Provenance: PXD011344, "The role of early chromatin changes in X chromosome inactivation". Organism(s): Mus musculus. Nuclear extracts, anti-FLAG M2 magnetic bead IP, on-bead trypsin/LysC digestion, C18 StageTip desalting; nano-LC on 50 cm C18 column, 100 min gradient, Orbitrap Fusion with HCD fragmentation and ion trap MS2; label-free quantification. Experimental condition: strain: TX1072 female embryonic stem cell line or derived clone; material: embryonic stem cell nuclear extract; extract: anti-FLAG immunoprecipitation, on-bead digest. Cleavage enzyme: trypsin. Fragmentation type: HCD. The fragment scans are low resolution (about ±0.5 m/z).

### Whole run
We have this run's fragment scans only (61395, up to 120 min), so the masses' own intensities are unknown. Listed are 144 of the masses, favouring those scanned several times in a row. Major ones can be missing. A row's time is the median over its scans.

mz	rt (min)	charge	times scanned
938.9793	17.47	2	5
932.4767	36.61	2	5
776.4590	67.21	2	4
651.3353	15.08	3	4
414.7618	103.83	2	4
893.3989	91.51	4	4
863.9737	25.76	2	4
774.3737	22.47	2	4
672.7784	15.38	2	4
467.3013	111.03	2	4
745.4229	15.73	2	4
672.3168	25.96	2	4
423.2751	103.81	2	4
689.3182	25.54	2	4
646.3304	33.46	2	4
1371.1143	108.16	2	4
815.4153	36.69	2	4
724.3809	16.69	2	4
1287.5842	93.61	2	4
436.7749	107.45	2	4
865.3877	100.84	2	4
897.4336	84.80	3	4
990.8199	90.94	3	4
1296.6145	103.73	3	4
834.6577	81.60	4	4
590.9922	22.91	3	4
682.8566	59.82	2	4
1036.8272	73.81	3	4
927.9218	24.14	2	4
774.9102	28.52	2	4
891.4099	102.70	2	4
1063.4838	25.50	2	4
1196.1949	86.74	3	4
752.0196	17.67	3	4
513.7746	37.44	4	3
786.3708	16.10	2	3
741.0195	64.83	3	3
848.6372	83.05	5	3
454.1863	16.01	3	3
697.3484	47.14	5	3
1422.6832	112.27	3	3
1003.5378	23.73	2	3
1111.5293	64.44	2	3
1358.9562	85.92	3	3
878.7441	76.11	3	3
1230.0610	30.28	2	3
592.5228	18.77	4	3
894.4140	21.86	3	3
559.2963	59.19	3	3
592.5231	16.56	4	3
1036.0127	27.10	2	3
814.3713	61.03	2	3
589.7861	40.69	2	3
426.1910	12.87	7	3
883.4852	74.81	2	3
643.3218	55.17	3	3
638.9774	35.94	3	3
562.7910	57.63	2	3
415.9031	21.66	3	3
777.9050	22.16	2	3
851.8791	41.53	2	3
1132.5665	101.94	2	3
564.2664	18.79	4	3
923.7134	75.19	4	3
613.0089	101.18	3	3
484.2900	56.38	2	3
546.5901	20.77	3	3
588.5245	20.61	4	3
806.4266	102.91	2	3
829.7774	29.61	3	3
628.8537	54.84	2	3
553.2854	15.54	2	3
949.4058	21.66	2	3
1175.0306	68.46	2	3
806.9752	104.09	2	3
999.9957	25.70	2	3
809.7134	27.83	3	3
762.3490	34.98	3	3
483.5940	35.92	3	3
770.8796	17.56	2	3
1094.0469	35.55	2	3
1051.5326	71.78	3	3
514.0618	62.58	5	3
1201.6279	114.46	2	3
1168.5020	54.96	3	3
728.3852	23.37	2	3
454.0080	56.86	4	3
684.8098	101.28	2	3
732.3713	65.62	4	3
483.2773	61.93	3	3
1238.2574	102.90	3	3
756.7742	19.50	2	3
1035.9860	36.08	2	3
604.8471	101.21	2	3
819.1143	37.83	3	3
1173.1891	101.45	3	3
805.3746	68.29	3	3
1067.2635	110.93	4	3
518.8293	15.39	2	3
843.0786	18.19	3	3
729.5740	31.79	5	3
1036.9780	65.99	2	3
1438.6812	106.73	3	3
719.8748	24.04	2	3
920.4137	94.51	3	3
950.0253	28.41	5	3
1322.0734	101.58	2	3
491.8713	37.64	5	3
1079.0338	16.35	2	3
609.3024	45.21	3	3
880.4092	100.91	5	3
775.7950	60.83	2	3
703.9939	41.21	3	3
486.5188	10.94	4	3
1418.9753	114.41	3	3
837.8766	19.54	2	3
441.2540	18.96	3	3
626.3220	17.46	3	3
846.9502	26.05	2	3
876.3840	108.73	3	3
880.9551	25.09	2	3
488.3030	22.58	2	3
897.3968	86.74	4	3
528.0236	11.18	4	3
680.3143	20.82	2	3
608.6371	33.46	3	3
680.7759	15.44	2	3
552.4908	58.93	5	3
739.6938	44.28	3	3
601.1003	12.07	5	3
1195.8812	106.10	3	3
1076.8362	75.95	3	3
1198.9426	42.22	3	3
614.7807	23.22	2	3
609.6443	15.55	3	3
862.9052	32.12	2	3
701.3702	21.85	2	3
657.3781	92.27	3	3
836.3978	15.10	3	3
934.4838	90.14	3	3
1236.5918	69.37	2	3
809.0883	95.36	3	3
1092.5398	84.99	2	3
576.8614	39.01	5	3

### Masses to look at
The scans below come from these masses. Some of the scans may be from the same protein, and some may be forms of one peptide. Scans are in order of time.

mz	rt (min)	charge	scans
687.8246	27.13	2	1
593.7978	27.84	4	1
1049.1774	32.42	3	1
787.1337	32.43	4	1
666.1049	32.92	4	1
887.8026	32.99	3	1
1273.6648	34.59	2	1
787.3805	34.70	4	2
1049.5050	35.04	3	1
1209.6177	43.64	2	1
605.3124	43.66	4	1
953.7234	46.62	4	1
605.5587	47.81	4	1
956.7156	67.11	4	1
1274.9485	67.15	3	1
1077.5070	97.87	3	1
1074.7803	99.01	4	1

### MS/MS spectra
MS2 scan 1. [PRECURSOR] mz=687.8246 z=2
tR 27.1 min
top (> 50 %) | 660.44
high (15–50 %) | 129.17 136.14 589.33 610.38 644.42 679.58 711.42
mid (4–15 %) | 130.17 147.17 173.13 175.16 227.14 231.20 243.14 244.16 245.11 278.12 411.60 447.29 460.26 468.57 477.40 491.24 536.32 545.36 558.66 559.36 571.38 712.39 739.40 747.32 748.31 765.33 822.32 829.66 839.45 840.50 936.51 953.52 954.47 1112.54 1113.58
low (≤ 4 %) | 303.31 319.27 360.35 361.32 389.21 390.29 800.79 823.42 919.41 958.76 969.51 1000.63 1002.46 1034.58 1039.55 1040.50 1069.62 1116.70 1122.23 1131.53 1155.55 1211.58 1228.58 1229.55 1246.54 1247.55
Proposed sequence: [-17.0265]-QFYNQTYGSRK [very high]
From: OTU domain-containing protein 4 (Otud4, B2RRE7)
Annotation:
136.14 Imm-Y
679.58 precursor-NH3 2+
711.42 y6
129.17 y1-H2O
610.38 y5
447.29 y4
839.45 y7
712.39 y6 isotope
477.40 y8 2+
953.52 y8
147.17 y1
840.50 y7 isotope
936.51 y8-NH3
747.32 b6-H2O
536.32 b4
765.33 b6
231.20 a2
954.47 y8 isotope
390.29 y3
303.31 y2
1116.70 y9
1211.58 b10-NH3
1228.58 b10

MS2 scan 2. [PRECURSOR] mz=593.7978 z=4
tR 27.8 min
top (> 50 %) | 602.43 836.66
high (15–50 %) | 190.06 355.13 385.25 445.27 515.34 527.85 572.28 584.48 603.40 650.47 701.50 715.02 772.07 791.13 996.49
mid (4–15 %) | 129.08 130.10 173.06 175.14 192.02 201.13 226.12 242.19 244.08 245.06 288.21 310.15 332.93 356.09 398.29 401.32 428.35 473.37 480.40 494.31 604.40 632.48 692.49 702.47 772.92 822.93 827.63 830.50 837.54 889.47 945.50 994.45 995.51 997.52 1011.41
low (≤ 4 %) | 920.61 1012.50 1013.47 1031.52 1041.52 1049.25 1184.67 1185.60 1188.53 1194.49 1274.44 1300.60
Proposed sequence: LQRPKEESSEDENEVSNILR [very high]
From: OTU domain-containing protein 4 (Otud4, B2RRE7)
Annotation:
602.43 y5
836.66 b14 2+
772.07 b13 2+
650.47 b11 2+
701.50 y6
603.40 y5 isotope
715.02 b12 2+
515.34 y4
398.29 b3
175.14 y1
288.21 y2
702.47 y6 isotope
827.63 b14-H2O 2+
401.32 y3
830.50 y7
242.19 b2
201.13 y3 2+
920.61 b16-H2O 2+
1184.67 b10
1188.53 y10
1185.60 b10 isotope

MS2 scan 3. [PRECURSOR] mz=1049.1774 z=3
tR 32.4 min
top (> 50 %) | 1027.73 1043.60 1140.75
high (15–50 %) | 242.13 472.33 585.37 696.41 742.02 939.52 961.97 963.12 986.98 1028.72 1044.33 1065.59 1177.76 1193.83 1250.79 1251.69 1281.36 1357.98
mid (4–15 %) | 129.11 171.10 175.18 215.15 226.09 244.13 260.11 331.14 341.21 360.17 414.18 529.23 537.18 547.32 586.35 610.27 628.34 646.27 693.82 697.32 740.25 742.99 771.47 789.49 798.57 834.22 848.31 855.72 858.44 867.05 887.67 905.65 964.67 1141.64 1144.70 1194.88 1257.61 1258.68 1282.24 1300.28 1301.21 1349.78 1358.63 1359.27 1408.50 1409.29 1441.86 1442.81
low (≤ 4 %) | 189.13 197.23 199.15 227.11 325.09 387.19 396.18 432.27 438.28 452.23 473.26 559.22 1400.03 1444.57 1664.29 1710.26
Proposed sequence: STAATDVNGFKPSGSENPKNNGNSADLPLSR [very high]
From: OTU domain-containing protein 4 (Otud4, B2RRE7)
Annotation:
1027.73 y20 2+
1043.60 precursor-H2O 3+
585.37 y5
742.02 y14 2+
1250.79 y24 2+
1193.83 y23 2+
472.33 y4
1281.36 b26 2+
1357.98 y26 2+
939.52 y27 3+
242.13 b3-H2O
1257.61 y12
586.35 y5 isotope
1442.81 b29 2+
1300.28 y25 2+
1144.70 b23 2+
905.65 y26 3+
260.11 b3
547.32 b6
1408.50 y27 2+
964.67 b10
771.47 y7
331.14 b4
628.34 b7-H2O
834.22 y24 3+
858.44 y8
646.27 b7
529.23 b6-H2O
414.18 b5-H2O
244.13 y2-H2O
175.18 y1
171.10 b2-H2O
473.26 y4 isotope
432.27 b5
189.13 b2

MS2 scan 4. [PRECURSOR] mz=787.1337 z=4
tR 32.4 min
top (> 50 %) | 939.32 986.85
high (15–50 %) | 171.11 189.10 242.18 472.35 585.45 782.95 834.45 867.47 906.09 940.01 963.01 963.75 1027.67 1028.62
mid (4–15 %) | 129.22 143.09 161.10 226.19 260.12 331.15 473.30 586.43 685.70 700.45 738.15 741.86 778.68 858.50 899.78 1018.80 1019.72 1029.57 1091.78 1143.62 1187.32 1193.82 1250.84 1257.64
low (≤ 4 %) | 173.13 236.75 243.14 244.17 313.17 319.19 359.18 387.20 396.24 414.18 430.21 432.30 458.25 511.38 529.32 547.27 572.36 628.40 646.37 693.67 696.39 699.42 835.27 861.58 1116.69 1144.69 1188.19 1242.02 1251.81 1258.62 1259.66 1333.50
The same neutral mass as scan 3, in a different charge state and at about the same time. Recurring here: scan 3's y8, y12, y14 2+, y20 2+, y23 2+, y24 2+, y24 3+ and y27 3+.
Proposed sequence: STAATDVNGFKPSGSENPKNNGNSADLPLSR [very high]
From: OTU domain-containing protein 4 (Otud4, B2RRE7)
Annotation:
986.85 y29 3+
939.32 y27 3+
963.01 y28 3+
1027.67 y20 2+
242.18 b3-H2O
189.10 b2
867.47 y25 3+
834.45 y24 3+
171.11 b2-H2O
782.95 precursor-H2O 4+
472.35 y4
585.45 y5
161.10 a2
741.86 y14 2+
700.45 y6
260.12 b3
1091.78 y21 2+
586.43 y5 isotope
1257.64 y12
858.50 y8
331.15 b4
1143.62 y11
1193.82 y23 2+
473.30 y4 isotope
1250.84 y24 2+
236.75 y4 2+
572.36 y11 2+
313.17 b4-H2O
529.32 b6-H2O
432.30 b5
547.27 b6
646.37 b7

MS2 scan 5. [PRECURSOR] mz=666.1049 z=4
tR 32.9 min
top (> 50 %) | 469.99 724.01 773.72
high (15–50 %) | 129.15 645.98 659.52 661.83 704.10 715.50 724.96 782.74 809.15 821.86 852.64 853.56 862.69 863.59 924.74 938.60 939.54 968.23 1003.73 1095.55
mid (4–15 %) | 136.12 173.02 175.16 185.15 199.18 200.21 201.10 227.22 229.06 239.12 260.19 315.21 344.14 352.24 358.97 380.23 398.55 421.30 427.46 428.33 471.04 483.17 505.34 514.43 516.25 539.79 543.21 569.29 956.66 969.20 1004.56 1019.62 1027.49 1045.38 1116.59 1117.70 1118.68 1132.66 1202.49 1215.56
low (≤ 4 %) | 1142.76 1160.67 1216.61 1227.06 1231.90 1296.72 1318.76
Proposed sequence: KADIDLASGSSAVEGKGHPPTQILNR [very high]
From: OTU domain-containing protein 4 (Otud4, B2RRE7)
Annotation:
469.99 y8 2+
724.01 y13 2+
773.72 y14 2+
661.83 precursor-H2O 4+
938.60 y8
659.52 y12 2+
862.69 b18 2+
968.23 y19 2+
809.15 y15 2+
645.98 y19 3+
852.64 y16 2+
939.54 y8 isotope
1003.73 y20 2+
924.74 y18 2+
516.25 y14 3+
1117.70 y22 2+
1116.59 b12
543.21 b5
539.79 y15 3+
175.16 y1
421.30 y7 2+
483.17 y13 3+
315.21 b3
1027.49 b11-H2O
1045.38 b11
1132.66 y10
1215.56 b13
1216.61 b13 isotope

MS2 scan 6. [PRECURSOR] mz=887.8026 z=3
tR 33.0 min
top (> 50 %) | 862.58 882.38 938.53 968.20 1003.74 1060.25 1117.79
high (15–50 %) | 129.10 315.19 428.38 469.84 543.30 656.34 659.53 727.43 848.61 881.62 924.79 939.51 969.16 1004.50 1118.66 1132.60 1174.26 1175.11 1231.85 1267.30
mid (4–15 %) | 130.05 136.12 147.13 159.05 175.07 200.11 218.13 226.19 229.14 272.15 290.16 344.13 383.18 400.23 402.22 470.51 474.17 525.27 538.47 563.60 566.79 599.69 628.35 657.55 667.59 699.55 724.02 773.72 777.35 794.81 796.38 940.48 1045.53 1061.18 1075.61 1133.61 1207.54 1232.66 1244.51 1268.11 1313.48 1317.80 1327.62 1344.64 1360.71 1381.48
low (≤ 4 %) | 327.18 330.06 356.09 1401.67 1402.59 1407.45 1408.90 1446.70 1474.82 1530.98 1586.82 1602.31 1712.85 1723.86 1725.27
Same neutral mass as scan 5, at another charge and at about the same time. Shared peaks include scan 5's y10, y12 2+, y13 2+, y14 2+, y18 2+, y19 2+, y20 2+ and y22 2+.
Proposed sequence: KADIDLASGSSAVEGKGHPPTQILNR [very high]
From: OTU domain-containing protein 4 (Otud4, B2RRE7)
Annotation:
938.53 y8
1003.74 y20 2+
968.20 y19 2+
862.58 b18 2+
1117.79 y22 2+
1060.25 y21 2+
939.51 y8 isotope
469.84 y8 2+
924.79 y18 2+
1231.85 y24 2+
727.43 b7
659.53 y12 2+
1174.26 y23 2+
543.30 b5
1132.60 y10
315.19 b3
1267.30 y25 2+
428.38 b4
656.34 b6
796.38 b8-H2O
538.47 y9 2+
773.72 y14 2+
175.07 y1
724.02 y13 2+
1133.61 y10 isotope
1075.61 y9
1045.53 b11
628.35 a6
400.23 a4
566.79 y10 2+
525.27 b5-H2O
1327.62 b14-NH3
402.22 y3
200.11 b2
1344.64 b14
1317.80 y12
1401.67 b15
1586.82 b17
1446.70 y13
1402.59 b15 isotope
1723.86 b18

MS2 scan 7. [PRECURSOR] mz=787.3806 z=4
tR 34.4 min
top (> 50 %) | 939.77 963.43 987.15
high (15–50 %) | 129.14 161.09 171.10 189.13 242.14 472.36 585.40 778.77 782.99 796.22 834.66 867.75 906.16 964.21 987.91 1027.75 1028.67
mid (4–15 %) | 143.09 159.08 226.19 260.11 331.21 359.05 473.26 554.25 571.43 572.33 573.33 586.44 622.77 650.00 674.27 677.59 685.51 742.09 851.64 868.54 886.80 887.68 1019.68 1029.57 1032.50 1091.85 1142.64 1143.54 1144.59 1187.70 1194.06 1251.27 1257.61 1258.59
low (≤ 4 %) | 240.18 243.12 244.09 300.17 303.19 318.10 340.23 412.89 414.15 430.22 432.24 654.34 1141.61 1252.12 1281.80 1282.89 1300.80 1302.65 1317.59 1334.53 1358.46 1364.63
Proposed sequence: STAATDVN[+0.9840]GFKPSGSENPKNNGNSADLPLSR [low]; STAATDVNGFKPSGSENPKNN[+0.9840]GNSADLPLSR [very low]; STAATDVNGFKPSGSEN[+0.9840]PKNNGNSADLPLSR [very low]; STAATDVNGFKPSGSENPKN[+0.9840]NGNSADLPLSR [very low]
From: OTU domain-containing protein 4 (Otud4, B2RRE7)
Annotation, assuming the first:
987.15 y29 3+
963.43 y28 3+
939.77 y27 3+
1027.75 y20 2+
906.16 y26 3+
242.14 b3-H2O
867.75 y25 3+
782.99 precursor-H2O 4+
796.22 y23 3+
171.10 b2-H2O
472.36 y4
189.13 b2
834.66 y24 3+
585.40 y5
161.09 a2
742.09 y14 2+
260.11 b3
685.51 y20 3+
1194.06 y23 2+
331.21 b4
1143.54 y11
1091.85 y21 2+
586.44 y5 isotope
1144.59 y11 isotope
1257.61 y12
1251.27 y24 2+
473.26 y4 isotope
414.15 b5-H2O
432.24 b5
303.19 a4
1281.80 b26 2+
1358.46 y26 2+
1334.53 b14

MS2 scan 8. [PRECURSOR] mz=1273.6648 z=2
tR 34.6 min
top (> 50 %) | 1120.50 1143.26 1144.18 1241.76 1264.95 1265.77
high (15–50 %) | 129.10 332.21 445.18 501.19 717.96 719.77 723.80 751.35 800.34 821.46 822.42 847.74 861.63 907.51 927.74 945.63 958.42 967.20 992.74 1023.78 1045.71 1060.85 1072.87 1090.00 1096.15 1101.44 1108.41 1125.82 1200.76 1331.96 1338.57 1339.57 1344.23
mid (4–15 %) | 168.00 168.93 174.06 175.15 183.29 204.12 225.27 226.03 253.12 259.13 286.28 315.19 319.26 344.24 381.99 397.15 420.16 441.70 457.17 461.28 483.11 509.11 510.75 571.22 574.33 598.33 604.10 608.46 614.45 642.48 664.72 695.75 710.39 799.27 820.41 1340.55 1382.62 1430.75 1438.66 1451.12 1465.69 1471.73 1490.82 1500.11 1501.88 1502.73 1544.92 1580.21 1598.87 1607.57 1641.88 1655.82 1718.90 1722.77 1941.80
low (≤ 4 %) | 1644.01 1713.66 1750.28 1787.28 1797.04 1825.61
Proposed sequence: LSNADIHGVHSENGLVLSEELGKK [very high]
From: OTU domain-containing protein 4 (Otud4, B2RRE7)
Annotation:
1264.95 precursor-H2O 2+
1200.76 b23 2+
907.51 b9
967.20 y18 2+
1023.78 y19 2+
822.42 b16 2+
751.35 b7
501.19 b5
332.21 y3
445.18 y4
129.10 y1-H2O
820.41 y15 2+
574.33 y5
614.45 b6
483.11 b5-H2O
183.29 b2-H2O
1544.92 b15

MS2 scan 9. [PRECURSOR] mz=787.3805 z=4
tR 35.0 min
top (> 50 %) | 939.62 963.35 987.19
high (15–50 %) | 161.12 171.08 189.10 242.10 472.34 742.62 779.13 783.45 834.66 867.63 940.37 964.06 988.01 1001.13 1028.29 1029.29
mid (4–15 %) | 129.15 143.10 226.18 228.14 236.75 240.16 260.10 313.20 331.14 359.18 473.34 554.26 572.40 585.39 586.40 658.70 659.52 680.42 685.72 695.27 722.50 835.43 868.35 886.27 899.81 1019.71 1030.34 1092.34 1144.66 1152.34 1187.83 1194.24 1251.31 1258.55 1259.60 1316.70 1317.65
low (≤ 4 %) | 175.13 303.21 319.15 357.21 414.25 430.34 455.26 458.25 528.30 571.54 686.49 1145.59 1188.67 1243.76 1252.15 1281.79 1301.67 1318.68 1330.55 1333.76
Relative to scan 3, the neutral mass is about 0.98 Da heavier. Shared peaks include scan 3's b4, b26 2+, y1, y4, y5, y23 2+, y24 3+ and y27 3+.
Proposed sequence: STAATDVNGFKPSGSENPKNN[+0.9840]GNSADLPLSR [moderate]; STAATDVNGFKPSGSENPKNNGN[+0.9840]SADLPLSR [very low]; STAATDVNGFKPSGSENPKN[+0.9840]NGNSADLPLSR [very low]
From: OTU domain-containing protein 4 (Otud4, B2RRE7)
Annotation, assuming the first:
987.19 y29 3+
963.35 y28 3+
939.62 y27 3+
1028.29 y20 2+
242.10 b3-H2O
171.08 b2-H2O
472.34 y4
189.10 b2
161.12 a2
834.66 y24 3+
867.63 y25 3+
742.62 y14 2+
585.39 y5
260.10 b3
1092.34 y21 2+
331.14 b4
586.40 y5 isotope
1316.70 b14-NH3
1194.24 y23 2+
473.34 y4 isotope
1317.65 b14-NH3 isotope
1251.31 y24 2+
313.20 b4-H2O
236.75 y4 2+
1144.66 y11
1145.59 y11 isotope
175.13 y1
357.21 y3-H2O
455.26 y4-NH3
1281.79 b26 2+
414.25 b5-H2O
303.21 a4
1333.76 b14

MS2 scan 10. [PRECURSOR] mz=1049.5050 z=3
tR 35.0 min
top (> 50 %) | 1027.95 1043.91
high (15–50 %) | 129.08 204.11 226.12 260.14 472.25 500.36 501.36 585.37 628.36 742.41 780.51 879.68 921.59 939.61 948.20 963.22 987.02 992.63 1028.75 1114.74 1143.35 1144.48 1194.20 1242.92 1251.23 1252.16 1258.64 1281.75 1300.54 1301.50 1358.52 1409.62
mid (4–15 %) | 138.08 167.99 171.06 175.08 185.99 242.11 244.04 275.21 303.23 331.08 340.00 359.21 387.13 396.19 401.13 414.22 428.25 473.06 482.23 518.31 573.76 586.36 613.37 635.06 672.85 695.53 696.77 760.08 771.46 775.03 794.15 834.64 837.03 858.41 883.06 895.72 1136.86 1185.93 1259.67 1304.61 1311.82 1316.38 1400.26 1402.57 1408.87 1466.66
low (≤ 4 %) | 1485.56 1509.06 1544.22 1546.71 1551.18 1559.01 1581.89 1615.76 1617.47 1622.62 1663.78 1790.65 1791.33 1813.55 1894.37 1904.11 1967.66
Relative to scan 3, this peptide measures about 0.98 Da heavier. Shared peaks include scan 3's y8, y20 2+, y23 2+, y24 2+, y24 3+, y25 2+, y27 2+ and y27 3+.
Proposed sequence: STAATDVNGFKPSGSENPKNN[+0.9840]GNSADLPLSR [moderate]; STAATDVNGFKPSGSENPKNNGN[+0.9840]SADLPLSR [very low]; STAATDVNGFKPSGSENPKN[+0.9840]NGNSADLPLSR [very low]
From: OTU domain-containing protein 4 (Otud4, B2RRE7)
Annotation, assuming the first:
1043.91 precursor-H2O 3+
1027.95 y20 2+
585.37 y5
1251.23 y24 2+
742.41 y14 2+ or b8-H2O
987.02 y29 3+
1281.75 b26 2+
1194.20 y23 2+
939.61 y27 3+
1258.64 y12
1358.52 y26 2+
1300.54 y25 2+
472.25 y4
628.36 b7-H2O
260.14 b3
242.11 b3-H2O
331.08 b4
858.41 y8
586.36 y5 isotope
1408.87 y27 2+
1259.67 y12 isotope
834.64 y24 3+
175.08 y1
771.46 y7
414.22 b5-H2O
171.06 b2-H2O
473.06 y4 isotope
244.04 y2-H2O
303.23 a4
1402.57 b15-H2O
1466.66 y14-NH3
1663.78 b17

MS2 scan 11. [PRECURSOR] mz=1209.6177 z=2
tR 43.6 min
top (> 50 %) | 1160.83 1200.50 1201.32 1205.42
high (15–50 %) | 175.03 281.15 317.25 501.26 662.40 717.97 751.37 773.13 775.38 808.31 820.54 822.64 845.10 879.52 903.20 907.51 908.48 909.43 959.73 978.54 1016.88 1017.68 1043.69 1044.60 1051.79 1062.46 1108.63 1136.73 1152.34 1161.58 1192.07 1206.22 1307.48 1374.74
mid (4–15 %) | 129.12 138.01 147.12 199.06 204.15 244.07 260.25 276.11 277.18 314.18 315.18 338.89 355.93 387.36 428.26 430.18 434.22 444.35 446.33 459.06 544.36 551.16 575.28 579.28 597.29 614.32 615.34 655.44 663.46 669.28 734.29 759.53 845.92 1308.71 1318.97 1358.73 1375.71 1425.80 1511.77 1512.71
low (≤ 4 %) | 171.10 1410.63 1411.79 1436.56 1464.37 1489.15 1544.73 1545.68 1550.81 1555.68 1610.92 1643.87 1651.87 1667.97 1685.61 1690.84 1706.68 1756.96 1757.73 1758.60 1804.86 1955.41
Against scan 8, this peptide measures about 128.09 Da lighter. Shared peaks include scan 8's b5, b6, b7, b9, b15 and b16 2+. Shifted by that mass, divided by the ion's charge: that scan's b23 2+ to 1136.73 (b22 2+ here), y3 to 204.15 (y2 here), y4 to 317.25 (y3 here), y5 to 446.33 (y4 here), y18 2+ to 903.20 (y17 2+ here).
Proposed sequence: LSNADIHGVHSENGLVLSEELGK [very high]
From: OTU domain-containing protein 4 (Otud4, B2RRE7)
Annotation:
1200.50 precursor-H2O 2+
1051.79 b20 2+
959.73 y18 2+
775.38 y7
662.40 y6
907.51 b9
903.20 y17 2+
773.13 b15 2+
1044.60 y10 or b10
751.37 b7
1374.74 y13
317.25 y3
908.48 b9 isotope
1136.73 b22 2+
879.52 a9
1043.69 y20-H2O 2+
822.64 b16 2+
501.26 b5
808.31 b8
204.15 y2
129.12 y1-H2O
446.33 y4
734.29 b7-NH3
1511.77 y14
663.46 y6 isotope
1375.71 y13 isotope
575.28 y5
1512.71 y14 isotope
315.18 b3
147.12 y1
614.32 b6
428.26 y4-H2O
597.29 b6-NH3
1544.73 b15
1643.87 b16
1545.68 b15 isotope
1756.96 b17
1667.97 y16
1610.92 y15

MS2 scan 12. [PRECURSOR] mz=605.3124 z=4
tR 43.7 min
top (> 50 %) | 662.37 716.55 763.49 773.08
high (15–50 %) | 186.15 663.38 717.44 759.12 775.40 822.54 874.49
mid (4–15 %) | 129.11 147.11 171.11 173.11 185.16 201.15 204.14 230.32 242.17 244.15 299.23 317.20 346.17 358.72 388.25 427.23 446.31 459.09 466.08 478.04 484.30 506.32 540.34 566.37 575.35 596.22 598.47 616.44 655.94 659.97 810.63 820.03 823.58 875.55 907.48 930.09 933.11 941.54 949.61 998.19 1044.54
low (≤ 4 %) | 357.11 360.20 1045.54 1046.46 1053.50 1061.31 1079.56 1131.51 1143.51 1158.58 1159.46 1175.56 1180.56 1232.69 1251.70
The same neutral mass as scan 11, at another charge and at about the same time. The peaks in common include that scan's b16 2+, y1, y2, y3, y4, y5, y6 and y7.
Proposed sequence: LSNADIHGVHSENGLVLSEELGK [very high]
From: OTU domain-containing protein 4 (Otud4, B2RRE7)
Annotation:
716.55 b14 2+
773.08 b15 2+
662.37 y6
775.40 y7
822.54 b16 2+
874.49 y8
186.15 y2-H2O
663.38 y6 isotope
575.35 y5
388.25 y7 2+
317.20 y3
478.04 b14 3+
204.14 y2
201.15 b2
459.09 b13 3+
446.31 y4
299.23 y3-H2O
173.11 a2
129.11 y1-H2O
566.37 b11 2+
147.11 y1
484.30 b5-NH3
907.48 b9
1158.58 y11
1131.51 b11

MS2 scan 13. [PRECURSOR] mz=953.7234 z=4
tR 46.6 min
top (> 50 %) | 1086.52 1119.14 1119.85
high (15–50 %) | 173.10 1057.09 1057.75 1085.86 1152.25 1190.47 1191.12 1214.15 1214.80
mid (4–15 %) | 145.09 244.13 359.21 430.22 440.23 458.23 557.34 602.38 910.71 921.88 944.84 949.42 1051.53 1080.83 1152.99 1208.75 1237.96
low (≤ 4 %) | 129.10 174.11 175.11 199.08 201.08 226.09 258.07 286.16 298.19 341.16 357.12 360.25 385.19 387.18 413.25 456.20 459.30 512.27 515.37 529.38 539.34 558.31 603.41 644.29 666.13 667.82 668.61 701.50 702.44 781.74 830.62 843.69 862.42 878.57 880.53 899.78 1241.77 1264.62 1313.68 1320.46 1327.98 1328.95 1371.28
Against scan 2, this peptide measures about 1439.70 Da heavier. The peaks in common include scan 2's y1, y4, y5, y6 and y7.
Proposed sequence: TAADVVSPGANSVDRLQRPKEESSEDENEVSNILR [very high]
From: OTU domain-containing protein 4 (Otud4, B2RRE7)
Annotation:
1119.14 y30 3+
1057.09 y28 3+ or y18-H2O 2+
1214.15 y33 3+
1152.25 y31 3+ or b22-H2O 2+
1190.47 y32 3+
1085.86 y29 3+
1057.75 y18-NH3 2+
173.10 b2
359.21 b4
145.09 a2
458.23 b5
910.71 b18-H2O 2+
949.42 precursor-H2O 4+
440.23 b5-H2O
430.22 a5
244.13 b3
557.34 b6
602.38 y5
701.50 y6
341.16 b4-H2O
644.29 b7
539.34 b6-H2O
1264.62 y21 2+
175.11 y1
459.30 b5 isotope
830.62 y7
360.25 b4 isotope
603.41 y5 isotope
702.44 y6 isotope
558.31 b6 isotope
515.37 y4

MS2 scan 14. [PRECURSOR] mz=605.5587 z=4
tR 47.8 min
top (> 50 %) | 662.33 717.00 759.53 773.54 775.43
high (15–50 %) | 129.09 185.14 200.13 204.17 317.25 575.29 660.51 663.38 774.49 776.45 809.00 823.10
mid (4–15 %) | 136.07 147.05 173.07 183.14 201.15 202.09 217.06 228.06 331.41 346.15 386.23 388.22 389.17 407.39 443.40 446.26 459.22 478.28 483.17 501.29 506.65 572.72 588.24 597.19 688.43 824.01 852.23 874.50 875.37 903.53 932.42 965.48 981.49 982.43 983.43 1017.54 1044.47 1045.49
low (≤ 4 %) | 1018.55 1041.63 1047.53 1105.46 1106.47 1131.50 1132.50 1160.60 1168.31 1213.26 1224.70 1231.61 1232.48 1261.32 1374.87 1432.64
Proposed sequence: LSNADIHGVHSEN[+0.9840]GLVLSEELGK [low]
From: OTU domain-containing protein 4 (Otud4, B2RRE7), if the peptide is right
Annotation:
717.00 b14 2+
773.54 b15 2+
662.33 y6
775.43 y7
823.10 b16 2+
776.45 y7 isotope
663.38 y6 isotope
575.29 y5
204.17 y2
317.25 y3
129.09 y1-H2O
874.50 y8
446.26 y4
688.43 b13 2+ or y13 2+
183.14 b2-H2O
388.22 y7 2+
173.07 a2
147.05 y1
501.29 b5
478.28 b14 3+
903.53 y17 2+
483.17 b5-H2O
386.23 b4
1017.54 y19 2+
1131.50 b11
1432.64 b14

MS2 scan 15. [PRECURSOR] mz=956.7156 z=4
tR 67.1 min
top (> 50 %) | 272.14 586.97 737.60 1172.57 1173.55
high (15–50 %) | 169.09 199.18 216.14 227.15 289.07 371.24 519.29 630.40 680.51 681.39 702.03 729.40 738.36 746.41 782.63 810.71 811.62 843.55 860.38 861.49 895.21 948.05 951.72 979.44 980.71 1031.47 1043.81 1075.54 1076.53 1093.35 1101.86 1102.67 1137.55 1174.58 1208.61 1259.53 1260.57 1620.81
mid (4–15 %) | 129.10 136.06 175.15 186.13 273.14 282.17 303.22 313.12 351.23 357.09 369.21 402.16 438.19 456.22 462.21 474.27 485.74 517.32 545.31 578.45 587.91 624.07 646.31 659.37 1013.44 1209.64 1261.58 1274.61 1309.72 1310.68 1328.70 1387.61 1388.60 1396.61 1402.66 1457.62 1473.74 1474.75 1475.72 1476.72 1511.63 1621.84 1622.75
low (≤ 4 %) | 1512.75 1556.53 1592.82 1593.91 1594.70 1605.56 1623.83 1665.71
Proposed sequence: LLYEIQNRDEQAFPALSSSSVSQSPSQNSNACVPR via the M+1 peak [high]
From: OTU domain-containing protein 4 (Otud4, B2RRE7)
Annotation:
1172.57 y11
737.60 b12 2+
272.14 y2
586.97 y11 2+
1173.55 y11 isotope
702.03 b11 2+
860.38 y8
1259.53 y12
630.40 y12 2+
1260.57 y12 isotope
199.18 a2
746.41 y7
1075.54 y10
951.72 b16 2+
861.49 y8 isotope
519.29 b4
895.21 b15 2+
1076.53 y10 isotope
227.15 b2
1620.81 b13
371.24 y3
659.37 y6
1474.75 y14
1013.44 b8-NH3
474.27 y4
545.31 y5
1274.61 b10
136.06 Imm-Y
175.15 y1
186.13 y3 2+
1621.84 b13 isotope
1387.61 y13
1473.74 b12
1402.66 b11
1388.60 y13 isotope
456.22 y4-H2O
485.74 y9-H2O 2+
1457.62 y14-NH3

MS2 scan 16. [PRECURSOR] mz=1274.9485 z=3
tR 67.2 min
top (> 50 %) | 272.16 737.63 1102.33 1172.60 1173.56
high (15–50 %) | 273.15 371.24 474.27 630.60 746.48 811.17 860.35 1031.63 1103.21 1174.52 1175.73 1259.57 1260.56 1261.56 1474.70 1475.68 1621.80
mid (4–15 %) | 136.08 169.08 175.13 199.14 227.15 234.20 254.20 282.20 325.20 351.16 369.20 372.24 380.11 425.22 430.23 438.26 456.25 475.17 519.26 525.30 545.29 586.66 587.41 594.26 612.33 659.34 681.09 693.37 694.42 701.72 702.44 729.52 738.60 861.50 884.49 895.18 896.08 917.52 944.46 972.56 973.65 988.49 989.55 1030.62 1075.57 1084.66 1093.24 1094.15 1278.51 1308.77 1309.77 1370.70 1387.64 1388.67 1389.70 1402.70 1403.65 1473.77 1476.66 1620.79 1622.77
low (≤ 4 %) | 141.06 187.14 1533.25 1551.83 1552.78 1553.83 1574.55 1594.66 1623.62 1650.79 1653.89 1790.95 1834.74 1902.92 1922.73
Proposed sequence: LLYEIQNRDEQAFPALSSSSVSQSPSQNSNACVPR [very high]
From: OTU domain-containing protein 4 (Otud4, B2RRE7)
Annotation:
1172.60 y11
272.16 y2
1173.56 y11 isotope
1102.33 y22 2+ or y31 3+
737.63 b12 2+
1259.57 y12
1260.56 y12 isotope
860.35 y8
1474.70 y14
371.24 y3
746.48 y7
1475.68 y14 isotope
474.27 y4
1621.80 b13 isotope
811.17 b13 2+
1093.24 y22-H2O 2+
1620.79 b13
861.50 y8 isotope
545.29 y5
1473.77 b12
701.72 b11 2+
1387.64 y13
519.26 b4
1075.57 y10
988.49 y9
1030.62 b8
895.18 b15 2+
175.13 y1
1388.67 y13 isotope
227.15 b2
659.34 y6
136.08 Imm-Y
254.20 y2-H2O
989.55 y9 isotope
199.14 a2
456.25 y4-H2O
1402.70 b11
1370.70 y13-NH3
1834.74 y18

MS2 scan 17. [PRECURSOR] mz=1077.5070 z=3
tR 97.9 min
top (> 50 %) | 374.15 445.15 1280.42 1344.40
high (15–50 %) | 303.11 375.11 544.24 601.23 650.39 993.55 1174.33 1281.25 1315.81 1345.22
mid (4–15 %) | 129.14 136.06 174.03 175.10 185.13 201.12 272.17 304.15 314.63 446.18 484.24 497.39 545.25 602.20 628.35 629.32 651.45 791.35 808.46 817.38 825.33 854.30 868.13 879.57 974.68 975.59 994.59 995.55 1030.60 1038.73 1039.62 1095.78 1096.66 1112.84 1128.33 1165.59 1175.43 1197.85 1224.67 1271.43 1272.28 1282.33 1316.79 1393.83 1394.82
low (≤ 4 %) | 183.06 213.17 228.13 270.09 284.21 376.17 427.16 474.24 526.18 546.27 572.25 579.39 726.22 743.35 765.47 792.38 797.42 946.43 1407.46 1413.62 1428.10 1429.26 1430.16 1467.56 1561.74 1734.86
Proposed sequence: [+42.0106]-MEAAVGAPDGVDQGGVGPLEDETPMDAYLRK [very high]
From: OTU domain-containing protein 4 (Otud4, B2RRE7)
Annotation:
1280.42 y24 2+
374.15 b3
445.15 b4
1344.40 y26 2+
303.11 b2 or y2
1174.33 y22 2+
544.24 b5
601.23 b6
1315.81 y25 2+
375.11 b3 isotope
650.39 y5
993.55 y8
1393.83 y27 2+
446.18 b4 isotope
868.13 y15 2+
994.59 y8 isotope
1271.43 y24-H2O 2+ or y24-NH3 2+
1038.73 y19 2+
174.03 b1
1224.67 b25-H2O 2+
497.39 y8 2+
602.20 b6 isotope
974.68 y18 2+
545.25 b5 isotope
651.45 y5 isotope
136.06 Imm-Y
129.14 y1-H2O
427.16 b4-H2O
526.18 b5-H2O
765.47 y6
579.39 y4
1734.86 y15

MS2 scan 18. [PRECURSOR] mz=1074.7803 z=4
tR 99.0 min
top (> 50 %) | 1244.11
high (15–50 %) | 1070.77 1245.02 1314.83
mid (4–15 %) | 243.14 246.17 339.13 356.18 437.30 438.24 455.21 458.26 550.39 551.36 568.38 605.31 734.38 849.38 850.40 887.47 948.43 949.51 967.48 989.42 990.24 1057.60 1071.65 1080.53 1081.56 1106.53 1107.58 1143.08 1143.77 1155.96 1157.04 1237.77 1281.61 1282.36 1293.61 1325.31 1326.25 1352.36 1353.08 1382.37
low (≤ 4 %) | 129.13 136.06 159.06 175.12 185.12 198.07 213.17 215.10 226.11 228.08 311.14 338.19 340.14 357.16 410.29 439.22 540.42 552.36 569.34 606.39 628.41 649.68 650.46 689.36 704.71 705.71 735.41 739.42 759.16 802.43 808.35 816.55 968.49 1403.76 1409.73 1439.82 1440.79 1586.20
Proposed sequence: QNIVLPPDDKGELDLPLENLDLSKECDSVSAVDEFPDAR [high]
From: OTU domain-containing protein 4 (Otud4, B2RRE7)
Annotation:
438.24 b4-NH3
1325.31 y24 2+
849.38 y7
1281.61 y35 3+
246.17 y2
356.18 b3
455.21 b4
1106.53 y10
243.14 b2
551.36 b5-NH3
458.26 y4
568.38 b5
948.43 y8
339.13 b3-NH3
550.39 b5-H2O
850.40 y7 isotope
605.31 y5
949.51 y8 isotope
437.30 b4-H2O
734.38 y6
226.11 b2-NH3
569.34 b5 isotope
338.19 b3-H2O
175.12 y1
357.16 b3 isotope
439.22 b4-NH3 isotope
606.39 y5 isotope
552.36 b5-NH3 isotope
215.10 a2

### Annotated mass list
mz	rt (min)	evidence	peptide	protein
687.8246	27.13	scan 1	[-17.0265]-QFYNQTYGSRK	Otud4
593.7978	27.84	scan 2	LQRPKEESSEDENEVSNILR	Otud4
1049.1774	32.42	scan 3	STAATDVNGFKPSGSENPKNNGNSADLPLSR	Otud4
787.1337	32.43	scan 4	STAATDVNGFKPSGSENPKNNGNSADLPLSR	Otud4
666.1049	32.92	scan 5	KADIDLASGSSAVEGKGHPPTQILNR	Otud4
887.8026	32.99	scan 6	KADIDLASGSSAVEGKGHPPTQILNR	Otud4
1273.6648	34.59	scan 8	LSNADIHGVHSENGLVLSEELGKK	Otud4
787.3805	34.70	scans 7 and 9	STAATDVNGFKPSGSENPKNN[+0.9840]GNSADLPLSR (site uncertain)	Otud4
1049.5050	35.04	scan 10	STAATDVNGFKPSGSENPKNN[+0.9840]GNSADLPLSR (site uncertain)	Otud4
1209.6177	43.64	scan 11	LSNADIHGVHSENGLVLSEELGK	Otud4
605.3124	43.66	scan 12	LSNADIHGVHSENGLVLSEELGK	Otud4
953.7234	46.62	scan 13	TAADVVSPGANSVDRLQRPKEESSEDENEVSNILR	Otud4
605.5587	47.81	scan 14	LSNADIHGVHSEN[+0.9840]GLVLSEELGK (only a guess)	Otud4, if the peptide is right
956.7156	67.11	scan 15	LLYEIQNRDEQAFPALSSSSVSQSPSQNSNACVPR via the M+1 peak	Otud4
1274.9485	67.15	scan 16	LLYEIQNRDEQAFPALSSSSVSQSPSQNSNACVPR	Otud4
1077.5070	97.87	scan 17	[+42.0106]-MEAAVGAPDGVDQGGVGPLEDETPMDAYLRK	Otud4
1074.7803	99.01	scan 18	QNIVLPPDDKGELDLPLENLDLSKECDSVSAVDEFPDAR	Otud4

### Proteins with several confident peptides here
- Scans 1, 2, 3, 4, 5, 6, 7, 8, 9, 10, 11, 12, 13, 15, 16, 17 and 18: 10 peptides of OTU domain-containing protein 4 (Otud4, B2RRE7). These scans cover residues 1-31, 213-243, 299-322, 457-491, 873-911, 939-964, 994-1028 and 1034-1044 of its 1107 residues. Scan 14 may belong here too.